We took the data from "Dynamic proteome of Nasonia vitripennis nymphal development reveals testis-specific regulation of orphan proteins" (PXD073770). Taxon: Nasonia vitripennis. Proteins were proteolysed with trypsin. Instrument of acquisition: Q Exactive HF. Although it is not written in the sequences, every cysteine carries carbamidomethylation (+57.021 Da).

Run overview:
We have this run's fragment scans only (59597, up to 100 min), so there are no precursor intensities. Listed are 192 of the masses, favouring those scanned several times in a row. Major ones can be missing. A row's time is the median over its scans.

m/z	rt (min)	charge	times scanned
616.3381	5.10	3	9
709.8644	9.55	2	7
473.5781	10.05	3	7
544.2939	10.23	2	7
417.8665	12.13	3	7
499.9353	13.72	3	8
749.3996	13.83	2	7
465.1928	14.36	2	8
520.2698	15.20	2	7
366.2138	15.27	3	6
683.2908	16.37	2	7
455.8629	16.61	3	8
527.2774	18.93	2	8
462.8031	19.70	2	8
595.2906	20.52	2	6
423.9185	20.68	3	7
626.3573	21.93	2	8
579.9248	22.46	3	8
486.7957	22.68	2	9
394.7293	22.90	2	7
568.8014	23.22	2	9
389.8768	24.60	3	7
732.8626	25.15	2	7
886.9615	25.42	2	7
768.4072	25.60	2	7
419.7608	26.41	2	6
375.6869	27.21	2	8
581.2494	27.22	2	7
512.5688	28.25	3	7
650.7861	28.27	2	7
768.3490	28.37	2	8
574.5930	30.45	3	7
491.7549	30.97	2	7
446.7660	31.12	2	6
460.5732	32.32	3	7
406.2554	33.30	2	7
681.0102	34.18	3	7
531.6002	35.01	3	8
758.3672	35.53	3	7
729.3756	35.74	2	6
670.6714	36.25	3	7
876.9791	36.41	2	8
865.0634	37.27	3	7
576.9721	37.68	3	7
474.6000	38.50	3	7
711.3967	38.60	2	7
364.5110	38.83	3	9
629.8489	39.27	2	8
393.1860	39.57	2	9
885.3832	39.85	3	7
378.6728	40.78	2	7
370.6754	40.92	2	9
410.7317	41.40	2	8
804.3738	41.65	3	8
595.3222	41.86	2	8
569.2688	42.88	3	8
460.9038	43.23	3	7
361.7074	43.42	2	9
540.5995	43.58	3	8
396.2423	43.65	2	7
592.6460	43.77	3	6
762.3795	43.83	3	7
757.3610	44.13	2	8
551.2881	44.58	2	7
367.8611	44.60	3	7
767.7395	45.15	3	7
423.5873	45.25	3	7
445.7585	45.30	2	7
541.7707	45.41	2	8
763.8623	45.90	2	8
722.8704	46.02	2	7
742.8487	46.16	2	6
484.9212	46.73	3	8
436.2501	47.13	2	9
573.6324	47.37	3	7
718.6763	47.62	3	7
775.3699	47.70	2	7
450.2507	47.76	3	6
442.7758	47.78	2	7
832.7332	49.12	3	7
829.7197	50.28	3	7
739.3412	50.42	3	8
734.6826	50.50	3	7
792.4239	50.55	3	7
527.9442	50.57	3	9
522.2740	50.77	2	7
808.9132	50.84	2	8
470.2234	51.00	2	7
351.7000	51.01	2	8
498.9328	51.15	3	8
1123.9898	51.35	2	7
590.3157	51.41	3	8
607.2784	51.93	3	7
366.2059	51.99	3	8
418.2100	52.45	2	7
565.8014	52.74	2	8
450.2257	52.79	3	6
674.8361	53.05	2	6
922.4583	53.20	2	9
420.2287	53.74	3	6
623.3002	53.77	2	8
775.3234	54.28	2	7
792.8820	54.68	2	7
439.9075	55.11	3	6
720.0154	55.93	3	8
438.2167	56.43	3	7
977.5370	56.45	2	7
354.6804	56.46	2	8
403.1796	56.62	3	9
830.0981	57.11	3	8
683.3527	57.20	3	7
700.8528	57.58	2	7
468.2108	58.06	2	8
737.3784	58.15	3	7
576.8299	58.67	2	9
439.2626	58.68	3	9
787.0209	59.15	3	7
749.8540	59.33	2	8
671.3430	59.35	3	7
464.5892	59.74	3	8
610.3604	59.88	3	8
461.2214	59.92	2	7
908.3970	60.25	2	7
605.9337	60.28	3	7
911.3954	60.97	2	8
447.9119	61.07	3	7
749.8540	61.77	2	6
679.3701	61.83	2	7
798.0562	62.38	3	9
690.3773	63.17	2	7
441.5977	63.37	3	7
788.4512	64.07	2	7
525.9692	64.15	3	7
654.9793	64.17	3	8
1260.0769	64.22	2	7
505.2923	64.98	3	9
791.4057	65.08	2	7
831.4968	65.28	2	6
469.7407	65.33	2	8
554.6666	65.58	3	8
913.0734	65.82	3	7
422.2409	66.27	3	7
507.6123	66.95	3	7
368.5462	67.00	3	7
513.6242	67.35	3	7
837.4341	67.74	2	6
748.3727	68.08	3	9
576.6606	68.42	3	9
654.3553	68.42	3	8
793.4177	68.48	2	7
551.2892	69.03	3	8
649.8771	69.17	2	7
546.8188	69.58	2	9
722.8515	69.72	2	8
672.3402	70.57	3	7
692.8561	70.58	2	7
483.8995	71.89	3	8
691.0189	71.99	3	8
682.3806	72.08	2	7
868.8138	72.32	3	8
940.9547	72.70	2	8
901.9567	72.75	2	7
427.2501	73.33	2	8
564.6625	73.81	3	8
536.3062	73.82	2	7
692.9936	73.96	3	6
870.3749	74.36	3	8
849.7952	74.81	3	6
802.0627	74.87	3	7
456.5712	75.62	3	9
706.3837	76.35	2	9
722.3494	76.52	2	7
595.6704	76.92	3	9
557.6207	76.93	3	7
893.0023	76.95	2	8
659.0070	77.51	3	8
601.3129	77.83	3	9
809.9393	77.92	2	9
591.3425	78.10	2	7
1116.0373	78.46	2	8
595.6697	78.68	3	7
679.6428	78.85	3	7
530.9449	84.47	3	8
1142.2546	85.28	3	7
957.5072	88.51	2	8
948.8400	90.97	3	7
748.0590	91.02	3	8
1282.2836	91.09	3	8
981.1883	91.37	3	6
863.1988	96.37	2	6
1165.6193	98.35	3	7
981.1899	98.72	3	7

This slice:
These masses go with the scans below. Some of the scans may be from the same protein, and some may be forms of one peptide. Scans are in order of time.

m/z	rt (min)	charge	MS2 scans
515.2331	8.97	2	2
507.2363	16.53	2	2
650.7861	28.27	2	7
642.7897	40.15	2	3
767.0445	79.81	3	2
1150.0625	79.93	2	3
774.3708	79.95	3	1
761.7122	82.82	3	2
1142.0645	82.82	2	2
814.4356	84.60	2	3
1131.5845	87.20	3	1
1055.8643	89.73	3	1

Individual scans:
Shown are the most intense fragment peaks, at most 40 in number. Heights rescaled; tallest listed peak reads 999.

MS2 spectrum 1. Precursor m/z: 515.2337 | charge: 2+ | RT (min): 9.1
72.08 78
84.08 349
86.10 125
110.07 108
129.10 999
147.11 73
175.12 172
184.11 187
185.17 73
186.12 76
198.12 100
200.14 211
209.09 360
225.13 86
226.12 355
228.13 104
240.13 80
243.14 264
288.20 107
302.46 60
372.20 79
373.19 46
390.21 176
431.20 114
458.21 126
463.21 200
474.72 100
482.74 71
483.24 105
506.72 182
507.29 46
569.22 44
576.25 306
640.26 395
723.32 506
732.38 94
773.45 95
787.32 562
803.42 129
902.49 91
Assigned peaks: 175.12 y1; 569.22 y4; 640.26 y5; 787.32 y6; 458.21 y7²⁺; 243.14 b2; 390.21 b3; 576.25 y5-CH4SO; 723.32 y6-CH4SO; 225.13 b2-H2O; 226.12 b2-NH3; 372.20 b3-H2O; 373.19 b3-NH3; 483.24 p-CH4SO²⁺; 506.72 p-NH3²⁺; 84.08 Imm-K-NH3
Likeliest peptide: NKFAM(ox)CSR
Confidence: 99%

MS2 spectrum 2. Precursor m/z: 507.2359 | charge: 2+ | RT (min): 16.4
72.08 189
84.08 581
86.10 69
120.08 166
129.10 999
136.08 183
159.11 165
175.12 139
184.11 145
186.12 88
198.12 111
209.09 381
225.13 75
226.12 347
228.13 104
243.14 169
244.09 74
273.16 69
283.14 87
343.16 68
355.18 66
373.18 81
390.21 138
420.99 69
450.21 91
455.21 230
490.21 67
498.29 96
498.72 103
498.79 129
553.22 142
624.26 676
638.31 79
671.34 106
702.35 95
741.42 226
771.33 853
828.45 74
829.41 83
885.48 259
Relative to scan 1, the neutral mass is about 16.00 Da lighter. The peaks in common include scan 1's b2, b3 and y1. Moved by the same mass, divided by the ion's charge: scan 1's y4 to 553.22, y5 to 624.26, y6 to 771.33, y7²⁺ to 450.21.
Assigned peaks: 175.12 y1; 553.22 y4; 624.26 y5; 771.33 y6; 450.21 y7²⁺; 243.14 b2; 390.21 b3; 225.13 b2-H2O; 226.12 b2-NH3; 373.18 b3-NH3; 498.72 p-NH3²⁺; 84.08 Imm-K-NH3; 120.08 Imm-F
Likeliest peptide: NKFAMCSR
Confidence: 99%
Probable co-eluting peptide: KGSPEQVLR (2+), giving 186.12 b2; 273.16 b3; 741.42 y6; 828.45 y7; 885.48 y8

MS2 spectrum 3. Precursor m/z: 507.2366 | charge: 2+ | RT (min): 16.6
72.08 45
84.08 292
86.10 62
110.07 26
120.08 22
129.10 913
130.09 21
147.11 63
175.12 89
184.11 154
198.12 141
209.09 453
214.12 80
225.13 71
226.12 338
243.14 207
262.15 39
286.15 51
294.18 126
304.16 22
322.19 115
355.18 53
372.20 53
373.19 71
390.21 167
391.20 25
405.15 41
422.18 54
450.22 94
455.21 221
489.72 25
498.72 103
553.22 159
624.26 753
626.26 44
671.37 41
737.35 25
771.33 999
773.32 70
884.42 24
Same precursor as scan 2 and at about the same time. Shared peaks include that scan's b2, b3, y1, y4, y5, y6 and y7²⁺.
Assigned peaks: 175.12 y1; 262.15 y2; 422.18 y3; 553.22 y4; 624.26 y5; 771.33 y6; 450.22 y7²⁺; 243.14 b2; 390.21 b3; 405.15 y3-NH3; 225.13 b2-H2O; 226.12 b2-NH3; 372.20 b3-H2O; 373.19 b3-NH3; 498.72 p-NH3²⁺; 84.08 Imm-K-NH3; 120.08 Imm-F
Likeliest peptide: NKFAMCSR
Confidence: 99%

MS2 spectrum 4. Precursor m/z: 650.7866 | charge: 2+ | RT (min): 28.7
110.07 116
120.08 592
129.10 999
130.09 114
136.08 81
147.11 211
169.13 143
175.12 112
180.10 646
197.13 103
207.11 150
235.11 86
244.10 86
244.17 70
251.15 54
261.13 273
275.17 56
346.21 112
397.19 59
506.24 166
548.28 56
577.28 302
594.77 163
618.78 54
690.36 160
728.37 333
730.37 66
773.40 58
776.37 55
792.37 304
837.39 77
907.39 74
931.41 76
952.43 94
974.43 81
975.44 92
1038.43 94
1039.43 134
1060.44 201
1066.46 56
Assigned peaks: 147.11 y1; 275.17 y2; 346.21 y3; 506.24 y4; 577.28 y5; 690.36 y6; 837.39 y7; 952.43 y8; 1066.46 y9; 235.11 b2; 129.10 y1-H2O; 130.09 y1-NH3; 773.40 y7-CH4SO; 207.11 a2; 120.08 Imm-F
Likeliest peptide: FSNDM(ox)IACAQK
Confidence: 99%
Probable co-eluting peptide: LM(ox)MDPM(ox)TGTNR (2+), giving 175.12 y1; 261.13 b2; 548.28 y5; 792.37 y7; 907.39 y8; 1038.43 y9

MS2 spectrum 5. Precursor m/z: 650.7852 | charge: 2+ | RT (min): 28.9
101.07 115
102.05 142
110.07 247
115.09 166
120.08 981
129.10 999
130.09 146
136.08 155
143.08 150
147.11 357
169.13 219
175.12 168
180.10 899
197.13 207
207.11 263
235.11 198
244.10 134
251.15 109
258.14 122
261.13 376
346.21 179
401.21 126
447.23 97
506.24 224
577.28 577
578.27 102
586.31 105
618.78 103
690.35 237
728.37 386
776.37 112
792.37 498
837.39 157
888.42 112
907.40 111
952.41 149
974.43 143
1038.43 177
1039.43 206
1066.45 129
The same precursor as scan 4 and at about the same time. Recurring here: that scan's y1, y3, y4, y5, y6, y7, y8 and y9.
Assigned peaks: 147.11 y1; 346.21 y3; 506.24 y4; 577.28 y5; 690.35 y6; 837.39 y7; 952.41 y8; 1066.45 y9; 235.11 b2; 129.10 y1-H2O; 130.09 y1-NH3; 258.14 y2-NH3; 888.42 y8-CH4SO; 207.11 a2; 618.78 p-CH4SO²⁺; 101.07 Imm-Q; 120.08 Imm-F
Likeliest peptide: FSNDM(ox)IACAQK
Confidence: 99%

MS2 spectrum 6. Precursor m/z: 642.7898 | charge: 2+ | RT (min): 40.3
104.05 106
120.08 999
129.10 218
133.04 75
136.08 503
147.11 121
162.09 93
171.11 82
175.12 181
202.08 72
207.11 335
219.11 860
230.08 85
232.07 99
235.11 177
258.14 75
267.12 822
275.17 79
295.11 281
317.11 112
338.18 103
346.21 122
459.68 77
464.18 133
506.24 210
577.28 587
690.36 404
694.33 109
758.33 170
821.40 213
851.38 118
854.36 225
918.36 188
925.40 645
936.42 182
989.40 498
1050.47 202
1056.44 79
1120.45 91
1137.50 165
Relative to scan 5, this peptide measures about 15.99 Da lighter. The peaks in common include scan 5's b2, y1, y3, y4, y5 and y6. Moved by the same mass: that scan's y7 to 821.40, y8 to 936.42, y9 to 1050.47.
Assigned peaks: 147.11 y1; 275.17 y2; 346.21 y3; 506.24 y4; 577.28 y5; 690.36 y6; 821.40 y7; 936.42 y8; 1050.47 y9; 1137.50 y10; 235.11 b2; 464.18 b4; 129.10 y1-H2O; 258.14 y2-NH3; 1120.45 b10-H2O; 207.11 a2; 202.08 int SN; 230.08 int ND; 232.07 int AC; 317.11 int SND; 104.05 Imm-M; 120.08 Imm-F; 133.04 Imm-C(cam)
Likeliest peptide: FSNDMIACAQK
Confidence: 99%

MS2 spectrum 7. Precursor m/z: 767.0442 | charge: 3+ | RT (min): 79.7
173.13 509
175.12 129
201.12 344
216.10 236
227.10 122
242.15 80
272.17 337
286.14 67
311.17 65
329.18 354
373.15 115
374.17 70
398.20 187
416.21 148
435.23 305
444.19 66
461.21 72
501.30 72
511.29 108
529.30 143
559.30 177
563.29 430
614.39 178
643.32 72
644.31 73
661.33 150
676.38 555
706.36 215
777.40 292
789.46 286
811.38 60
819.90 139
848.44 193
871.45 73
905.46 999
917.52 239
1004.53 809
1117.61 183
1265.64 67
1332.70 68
Assigned peaks: 175.12 y1; 272.17 y2; 435.23 y3; 563.29 y4; 676.38 y5; 789.46 y6; 917.52 y7; 1265.64 y10; 819.90 y13²⁺; 201.12 b2; 329.18 b3; 661.33 b6; 311.17 b3-H2O; 643.32 b6-H2O; 644.31 b6-NH3; 173.13 a2; 227.10 int PE; 242.15 int IQ; 374.17 int PEF; 461.21 int QFNA
Likeliest peptide: SIQFNAPEFSNM(ox)QLIQYPR
Confidence: 99%

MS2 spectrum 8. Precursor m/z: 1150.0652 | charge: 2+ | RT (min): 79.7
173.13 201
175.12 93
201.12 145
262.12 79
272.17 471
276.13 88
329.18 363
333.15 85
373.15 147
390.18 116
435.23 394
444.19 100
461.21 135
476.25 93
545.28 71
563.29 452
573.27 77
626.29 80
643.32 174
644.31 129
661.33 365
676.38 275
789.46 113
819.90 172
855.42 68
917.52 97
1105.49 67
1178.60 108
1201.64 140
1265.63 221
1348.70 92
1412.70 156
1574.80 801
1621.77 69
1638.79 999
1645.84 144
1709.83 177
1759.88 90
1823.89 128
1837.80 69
Same neutral mass as scan 7, in a different charge state and at about the same time. Recurring here: that scan's y2, y3, y4, y5, y6, y7, y10 and y13²⁺.
Assigned peaks: 175.12 y1; 272.17 y2; 435.23 y3; 563.29 y4; 676.38 y5; 789.46 y6; 917.52 y7; 1178.60 y9; 1265.63 y10; 1412.70 y11; 1638.79 y13; 819.90 y13²⁺; 1709.83 y14; 855.42 y14²⁺; 1823.89 y15; 201.12 b2; 329.18 b3; 476.25 b4; 661.33 b6; 1201.64 y10-CH4SO; 1348.70 y11-CH4SO; 1574.80 y13-CH4SO; 1621.77 y13-NH3; 1645.84 y14-CH4SO; 1759.88 y15-CH4SO; 573.27 b5-NH3; 643.32 b6-H2O; 173.13 a2; 262.12 int FN; 276.13 int QF; 333.15 int FNA; 390.18 int QFN; 461.21 int QFNA
Likeliest peptide: SIQFNAPEFSNM(ox)QLIQYPR
Confidence: 99%

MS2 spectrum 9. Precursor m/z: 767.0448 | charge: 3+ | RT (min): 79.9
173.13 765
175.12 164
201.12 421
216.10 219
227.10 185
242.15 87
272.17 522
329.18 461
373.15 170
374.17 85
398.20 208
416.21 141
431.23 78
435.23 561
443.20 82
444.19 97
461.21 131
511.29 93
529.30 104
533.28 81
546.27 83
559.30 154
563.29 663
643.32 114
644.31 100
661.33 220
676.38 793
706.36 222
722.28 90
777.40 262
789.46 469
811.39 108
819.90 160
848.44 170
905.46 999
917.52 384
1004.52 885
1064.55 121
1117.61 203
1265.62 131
The same precursor as scan 7 and at about the same time. Recurring here: that scan's y2, y3, y4, y5, y6, y7, y10 and y13²⁺.
Assigned peaks: 175.12 y1; 272.17 y2; 435.23 y3; 563.29 y4; 676.38 y5; 789.46 y6; 917.52 y7; 1064.55 y8; 1265.62 y10; 819.90 y13²⁺; 201.12 b2; 329.18 b3; 661.33 b6; 546.27 y4-NH3; 811.39 y13-NH3²⁺; 643.32 b6-H2O; 644.31 b6-NH3; 173.13 a2; 227.10 int PE; 242.15 int IQ; 374.17 int PEF; 722.28 int PEFSNM(ox)
Likeliest peptide: SIQFNAPEFSNM(ox)QLIQYPR
Confidence: 99%

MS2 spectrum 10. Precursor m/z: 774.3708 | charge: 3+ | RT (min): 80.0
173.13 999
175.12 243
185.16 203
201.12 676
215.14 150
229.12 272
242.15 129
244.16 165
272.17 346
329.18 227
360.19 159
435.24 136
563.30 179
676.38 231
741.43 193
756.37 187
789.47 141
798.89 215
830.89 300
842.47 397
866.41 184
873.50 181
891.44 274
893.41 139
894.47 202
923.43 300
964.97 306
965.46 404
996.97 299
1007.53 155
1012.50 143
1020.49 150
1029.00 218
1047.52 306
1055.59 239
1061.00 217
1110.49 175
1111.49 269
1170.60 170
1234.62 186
Against scan 8, this peptide measures about 21.97 Da heavier. Recurring here: scan 8's b2, b3, y1, y2, y3, y4, y5 and y6. Shifted by that mass, divided by the ion's charge: scan 8's y13²⁺ to 830.89, y14²⁺ to 866.41.
Assigned peaks: 175.12 y1; 272.17 y2; 435.24 y3; 563.30 y4; 676.38 y5; 789.47 y6; 830.89 y13²⁺; 866.41 y14²⁺; 923.43 y15²⁺; 996.97 y16²⁺; 1061.00 y17²⁺; 201.12 b2; 329.18 b3; 1047.52 y8-NH3; 798.89 y13-CH4SO²⁺; 891.44 y15-CH4SO²⁺; 964.97 y16-CH4SO²⁺; 1029.00 y17-CH4SO²⁺; 173.13 a2; 242.15 int IQ; 965.46 y16-CH4SO²⁺ iso1
Likeliest peptide: SIQFNAPEFSNM(ox)QLIQYPR, carrying a sodium ion in place of a proton (+21.982 Da) at an undetermined site
Confidence: 90%

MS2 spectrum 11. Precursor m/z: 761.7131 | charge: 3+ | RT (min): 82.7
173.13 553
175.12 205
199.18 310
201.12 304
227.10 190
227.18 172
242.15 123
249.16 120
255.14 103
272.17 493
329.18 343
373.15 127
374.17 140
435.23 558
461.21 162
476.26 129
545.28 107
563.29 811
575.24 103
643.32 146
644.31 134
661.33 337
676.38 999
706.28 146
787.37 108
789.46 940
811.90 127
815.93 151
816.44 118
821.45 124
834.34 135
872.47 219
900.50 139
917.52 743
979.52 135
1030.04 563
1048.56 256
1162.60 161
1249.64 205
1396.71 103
Compared with scan 7, the neutral mass is about 15.99 Da lighter. Shared peaks include that scan's b6, y1, y2, y3, y4, y5, y6 and y7. Moved by the same mass, divided by the ion's charge: scan 7's y10 to 1249.64, y13²⁺ to 811.90.
Assigned peaks: 175.12 y1; 272.17 y2; 435.23 y3; 563.29 y4; 676.38 y5; 789.46 y6; 917.52 y7; 1048.56 y8; 1162.60 y9; 1249.64 y10; 1396.71 y11; 811.90 y13²⁺; 201.12 b2; 329.18 b3; 661.33 b6; 255.14 y2-NH3; 900.50 y7-NH3; 643.32 b6-H2O; 644.31 b6-NH3; 173.13 a2; 199.18 int LI-CO; 227.10 int PE; 227.18 int LI; 242.15 int IQ; 374.17 int PEF
Likeliest peptide: SIQFNAPEFSNMQLIQYPR
Confidence: 99%

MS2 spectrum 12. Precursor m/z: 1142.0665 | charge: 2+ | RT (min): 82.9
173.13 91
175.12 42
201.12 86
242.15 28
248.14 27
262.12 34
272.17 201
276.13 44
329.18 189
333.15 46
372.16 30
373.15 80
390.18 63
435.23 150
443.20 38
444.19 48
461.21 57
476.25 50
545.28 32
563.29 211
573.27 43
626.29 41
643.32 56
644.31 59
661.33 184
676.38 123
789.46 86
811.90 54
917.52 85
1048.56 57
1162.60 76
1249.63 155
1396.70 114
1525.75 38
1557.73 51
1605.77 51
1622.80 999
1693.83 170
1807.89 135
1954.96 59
Same neutral mass as scan 11, in a different charge state and at about the same time. Shared peaks include that scan's y5, y6, y7, y8, y9, y10, y11 and y13²⁺.
Assigned peaks: 175.12 y1; 272.17 y2; 435.23 y3; 563.29 y4; 676.38 y5; 789.46 y6; 917.52 y7; 1048.56 y8; 1162.60 y9; 1249.63 y10; 1396.70 y11; 1525.75 y12; 1622.80 y13; 811.90 y13²⁺; 1693.83 y14; 1807.89 y15; 1954.96 y16; 201.12 b2; 329.18 b3; 476.25 b4; 661.33 b6; 1605.77 y13-NH3; 573.27 b5-NH3; 643.32 b6-H2O; 173.13 a2; 242.15 int IQ; 248.14 int QF-CO; 262.12 int FN; 276.13 int QF; 333.15 int FNA; 390.18 int QFN; 461.21 int QFNA
Likeliest peptide: SIQFNAPEFSNMQLIQYPR
Confidence: 99%

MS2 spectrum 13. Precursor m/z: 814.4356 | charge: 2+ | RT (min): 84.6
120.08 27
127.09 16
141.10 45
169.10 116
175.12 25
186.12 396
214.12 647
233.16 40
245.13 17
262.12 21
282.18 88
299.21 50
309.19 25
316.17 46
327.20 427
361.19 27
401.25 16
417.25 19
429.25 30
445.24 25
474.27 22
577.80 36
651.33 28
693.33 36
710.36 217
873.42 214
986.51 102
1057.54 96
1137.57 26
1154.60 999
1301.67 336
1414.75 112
Assigned peaks: 175.12 y1; 710.36 y5; 873.42 y6; 986.51 y7; 1057.54 y8; 1154.60 y9; 577.80 y9²⁺; 1301.67 y10; 651.33 y10²⁺; 1414.75 y11; 214.12 b2; 327.20 b3; 474.27 b4; 693.33 y5-NH3; 1137.57 y9-NH3; 309.19 b3-H2O; 186.12 a2; 299.21 a3; 141.10 int PA-CO; 169.10 int PA; 245.13 int FP; 282.18 int PAI; 316.17 int FPA; 429.25 int IFPA; 445.24 int PAIY; 120.08 Imm-F
Likeliest peptide: NVIFPAIYPYFQR
Confidence: 99%

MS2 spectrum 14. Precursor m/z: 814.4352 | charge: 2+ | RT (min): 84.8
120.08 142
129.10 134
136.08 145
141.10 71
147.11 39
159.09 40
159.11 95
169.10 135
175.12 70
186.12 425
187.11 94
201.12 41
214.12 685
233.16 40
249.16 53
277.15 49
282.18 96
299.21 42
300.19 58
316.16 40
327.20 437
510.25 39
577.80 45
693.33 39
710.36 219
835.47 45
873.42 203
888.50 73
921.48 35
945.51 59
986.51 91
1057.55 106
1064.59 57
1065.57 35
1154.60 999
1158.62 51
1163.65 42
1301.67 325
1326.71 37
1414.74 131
Same precursor as scan 13 and at about the same time. Recurring here: that scan's y5, y6, y7, y8, y9, y9²⁺, y10 and y11.
Assigned peaks: 175.12 y1; 710.36 y5; 873.42 y6; 986.51 y7; 1057.55 y8; 1154.60 y9; 577.80 y9²⁺; 1301.67 y10; 1414.74 y11; 214.12 b2; 327.20 b3; 693.33 y5-NH3; 186.12 a2; 299.21 a3; 141.10 int PA-CO; 169.10 int PA; 249.16 int IY-CO; 277.15 int IY; 282.18 int PAI; 316.16 int FPA; 120.08 Imm-F; 136.08 Imm-Y
Likeliest peptide: NVIFPAIYPYFQR
Confidence: 99%

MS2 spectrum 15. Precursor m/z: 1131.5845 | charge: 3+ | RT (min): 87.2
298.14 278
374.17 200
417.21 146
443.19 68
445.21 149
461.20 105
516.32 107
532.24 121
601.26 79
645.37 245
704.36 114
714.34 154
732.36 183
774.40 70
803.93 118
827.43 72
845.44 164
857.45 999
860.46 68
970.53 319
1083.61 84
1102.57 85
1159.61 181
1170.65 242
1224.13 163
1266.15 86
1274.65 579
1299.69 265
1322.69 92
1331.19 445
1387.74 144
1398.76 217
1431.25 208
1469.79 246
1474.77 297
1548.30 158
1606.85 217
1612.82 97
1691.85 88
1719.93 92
Assigned peaks: 516.32 y4; 645.37 y5; 857.45 y7; 970.53 y8; 1083.61 y9; 1170.65 y10; 1299.69 y11; 1398.76 y12; 1469.79 y13; 1606.85 y14; 803.93 y14²⁺; 1719.93 y15; 860.46 y15²⁺; 1159.61 y20²⁺; 1224.13 y21²⁺; 1274.65 y22²⁺; 1331.19 y23²⁺; 1387.74 y24²⁺; 1431.25 y25²⁺; 1474.77 y26²⁺; 1548.30 y27²⁺; 1612.82 y28²⁺; 298.14 b3; 445.21 b4; 532.24 b5; 732.36 b7; 845.44 b8; 1266.15 y22-NH3²⁺; 1322.69 y23-NH3²⁺; 601.26 b6-H2O; 714.34 b7-H2O; 827.43 b8-H2O; 417.21 a4; 704.36 a7; 374.17 int PEF; 461.20 int PEFS
Likeliest peptide: APEFSSLLTENQENIIHAVESIIPDENRVK
Confidence: 99%

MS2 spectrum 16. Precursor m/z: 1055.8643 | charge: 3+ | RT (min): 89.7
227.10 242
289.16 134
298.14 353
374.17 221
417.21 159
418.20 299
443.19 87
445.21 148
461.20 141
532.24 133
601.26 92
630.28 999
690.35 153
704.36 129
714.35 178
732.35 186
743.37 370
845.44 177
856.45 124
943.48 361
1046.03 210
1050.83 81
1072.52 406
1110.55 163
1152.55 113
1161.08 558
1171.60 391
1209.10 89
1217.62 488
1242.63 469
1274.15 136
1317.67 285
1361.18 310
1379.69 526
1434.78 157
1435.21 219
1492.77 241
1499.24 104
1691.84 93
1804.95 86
Against scan 15, the neutral mass is about 227.16 Da lighter. Shared peaks include that scan's b3, b4, b5, b7 and b8. Shifted by that mass: that scan's y4 to 289.16 (y2 here), y5 to 418.20 (y3 here), y7 to 630.28 (y5 here), y8 to 743.37 (y6 here), y9 to 856.45 (y7 here).
Assigned peaks: 289.16 y2; 418.20 y3; 630.28 y5; 743.37 y6; 856.45 y7; 943.48 y8; 1072.52 y9; 1171.60 y10; 1242.63 y11; 1379.69 y12; 690.35 y12²⁺; 1492.77 y13; 1046.03 y18²⁺; 1110.55 y19²⁺; 1161.08 y20²⁺; 1217.62 y21²⁺; 1274.15 y22²⁺; 1317.67 y23²⁺; 1361.18 y24²⁺; 1499.24 y26²⁺; 298.14 b3; 445.21 b4; 532.24 b5; 732.35 b7; 845.44 b8; 1152.55 y20-NH3²⁺; 1209.10 y21-NH3²⁺; 601.26 b6-H2O; 714.35 b7-H2O; 417.21 a4; 704.36 a7; 227.10 int PE; 374.17 int PEF; 461.20 int PEFS
Likeliest peptide: APEFSSLLTENQENIIHAVESIIPDENR
Confidence: 99%

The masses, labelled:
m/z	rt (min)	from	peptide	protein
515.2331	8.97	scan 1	NKFAM(ox)CSR	Uncharacterized protein (A0A7M7Q3P4)
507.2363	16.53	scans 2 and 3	NKFAMCSR	Uncharacterized protein (A0A7M7Q3P4)
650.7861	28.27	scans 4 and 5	FSNDM(ox)IACAQK	Uncharacterized protein (A0A7M7Q3P4)
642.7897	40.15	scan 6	FSNDMIACAQK	Uncharacterized protein (A0A7M7Q3P4)
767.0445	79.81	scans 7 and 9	SIQFNAPEFSNM(ox)QLIQYPR	Uncharacterized protein (A0A7M7Q3P4)
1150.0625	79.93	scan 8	SIQFNAPEFSNM(ox)QLIQYPR	Uncharacterized protein (A0A7M7Q3P4)
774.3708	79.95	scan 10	SIQFNAPEFSNM(ox)QLIQYPR and a sodium ion in place of a proton (+21.982 Da), position not fixed by the fragments	Uncharacterized protein (A0A7M7Q3P4)
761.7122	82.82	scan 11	SIQFNAPEFSNMQLIQYPR	Uncharacterized protein (A0A7M7Q3P4)
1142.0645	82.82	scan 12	SIQFNAPEFSNMQLIQYPR	Uncharacterized protein (A0A7M7Q3P4)
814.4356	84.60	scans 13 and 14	NVIFPAIYPYFQR	Uncharacterized protein (A0A7M7Q3P4)
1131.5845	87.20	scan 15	APEFSSLLTENQENIIHAVESIIPDENRVK	Uncharacterized protein (A0A7M7Q3P4)
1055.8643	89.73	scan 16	APEFSSLLTENQENIIHAVESIIPDENR	Uncharacterized protein (A0A7M7Q3P4)

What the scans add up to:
- Scans 1, 2, 3, 4, 5, 6, 7, 8, 9, 10, 11, 12, 13, 14, 15 and 16: 6 peptides of Uncharacterized protein (A0A7M7Q3P4). These scans cover residues 975-1055 of its 2013 residues.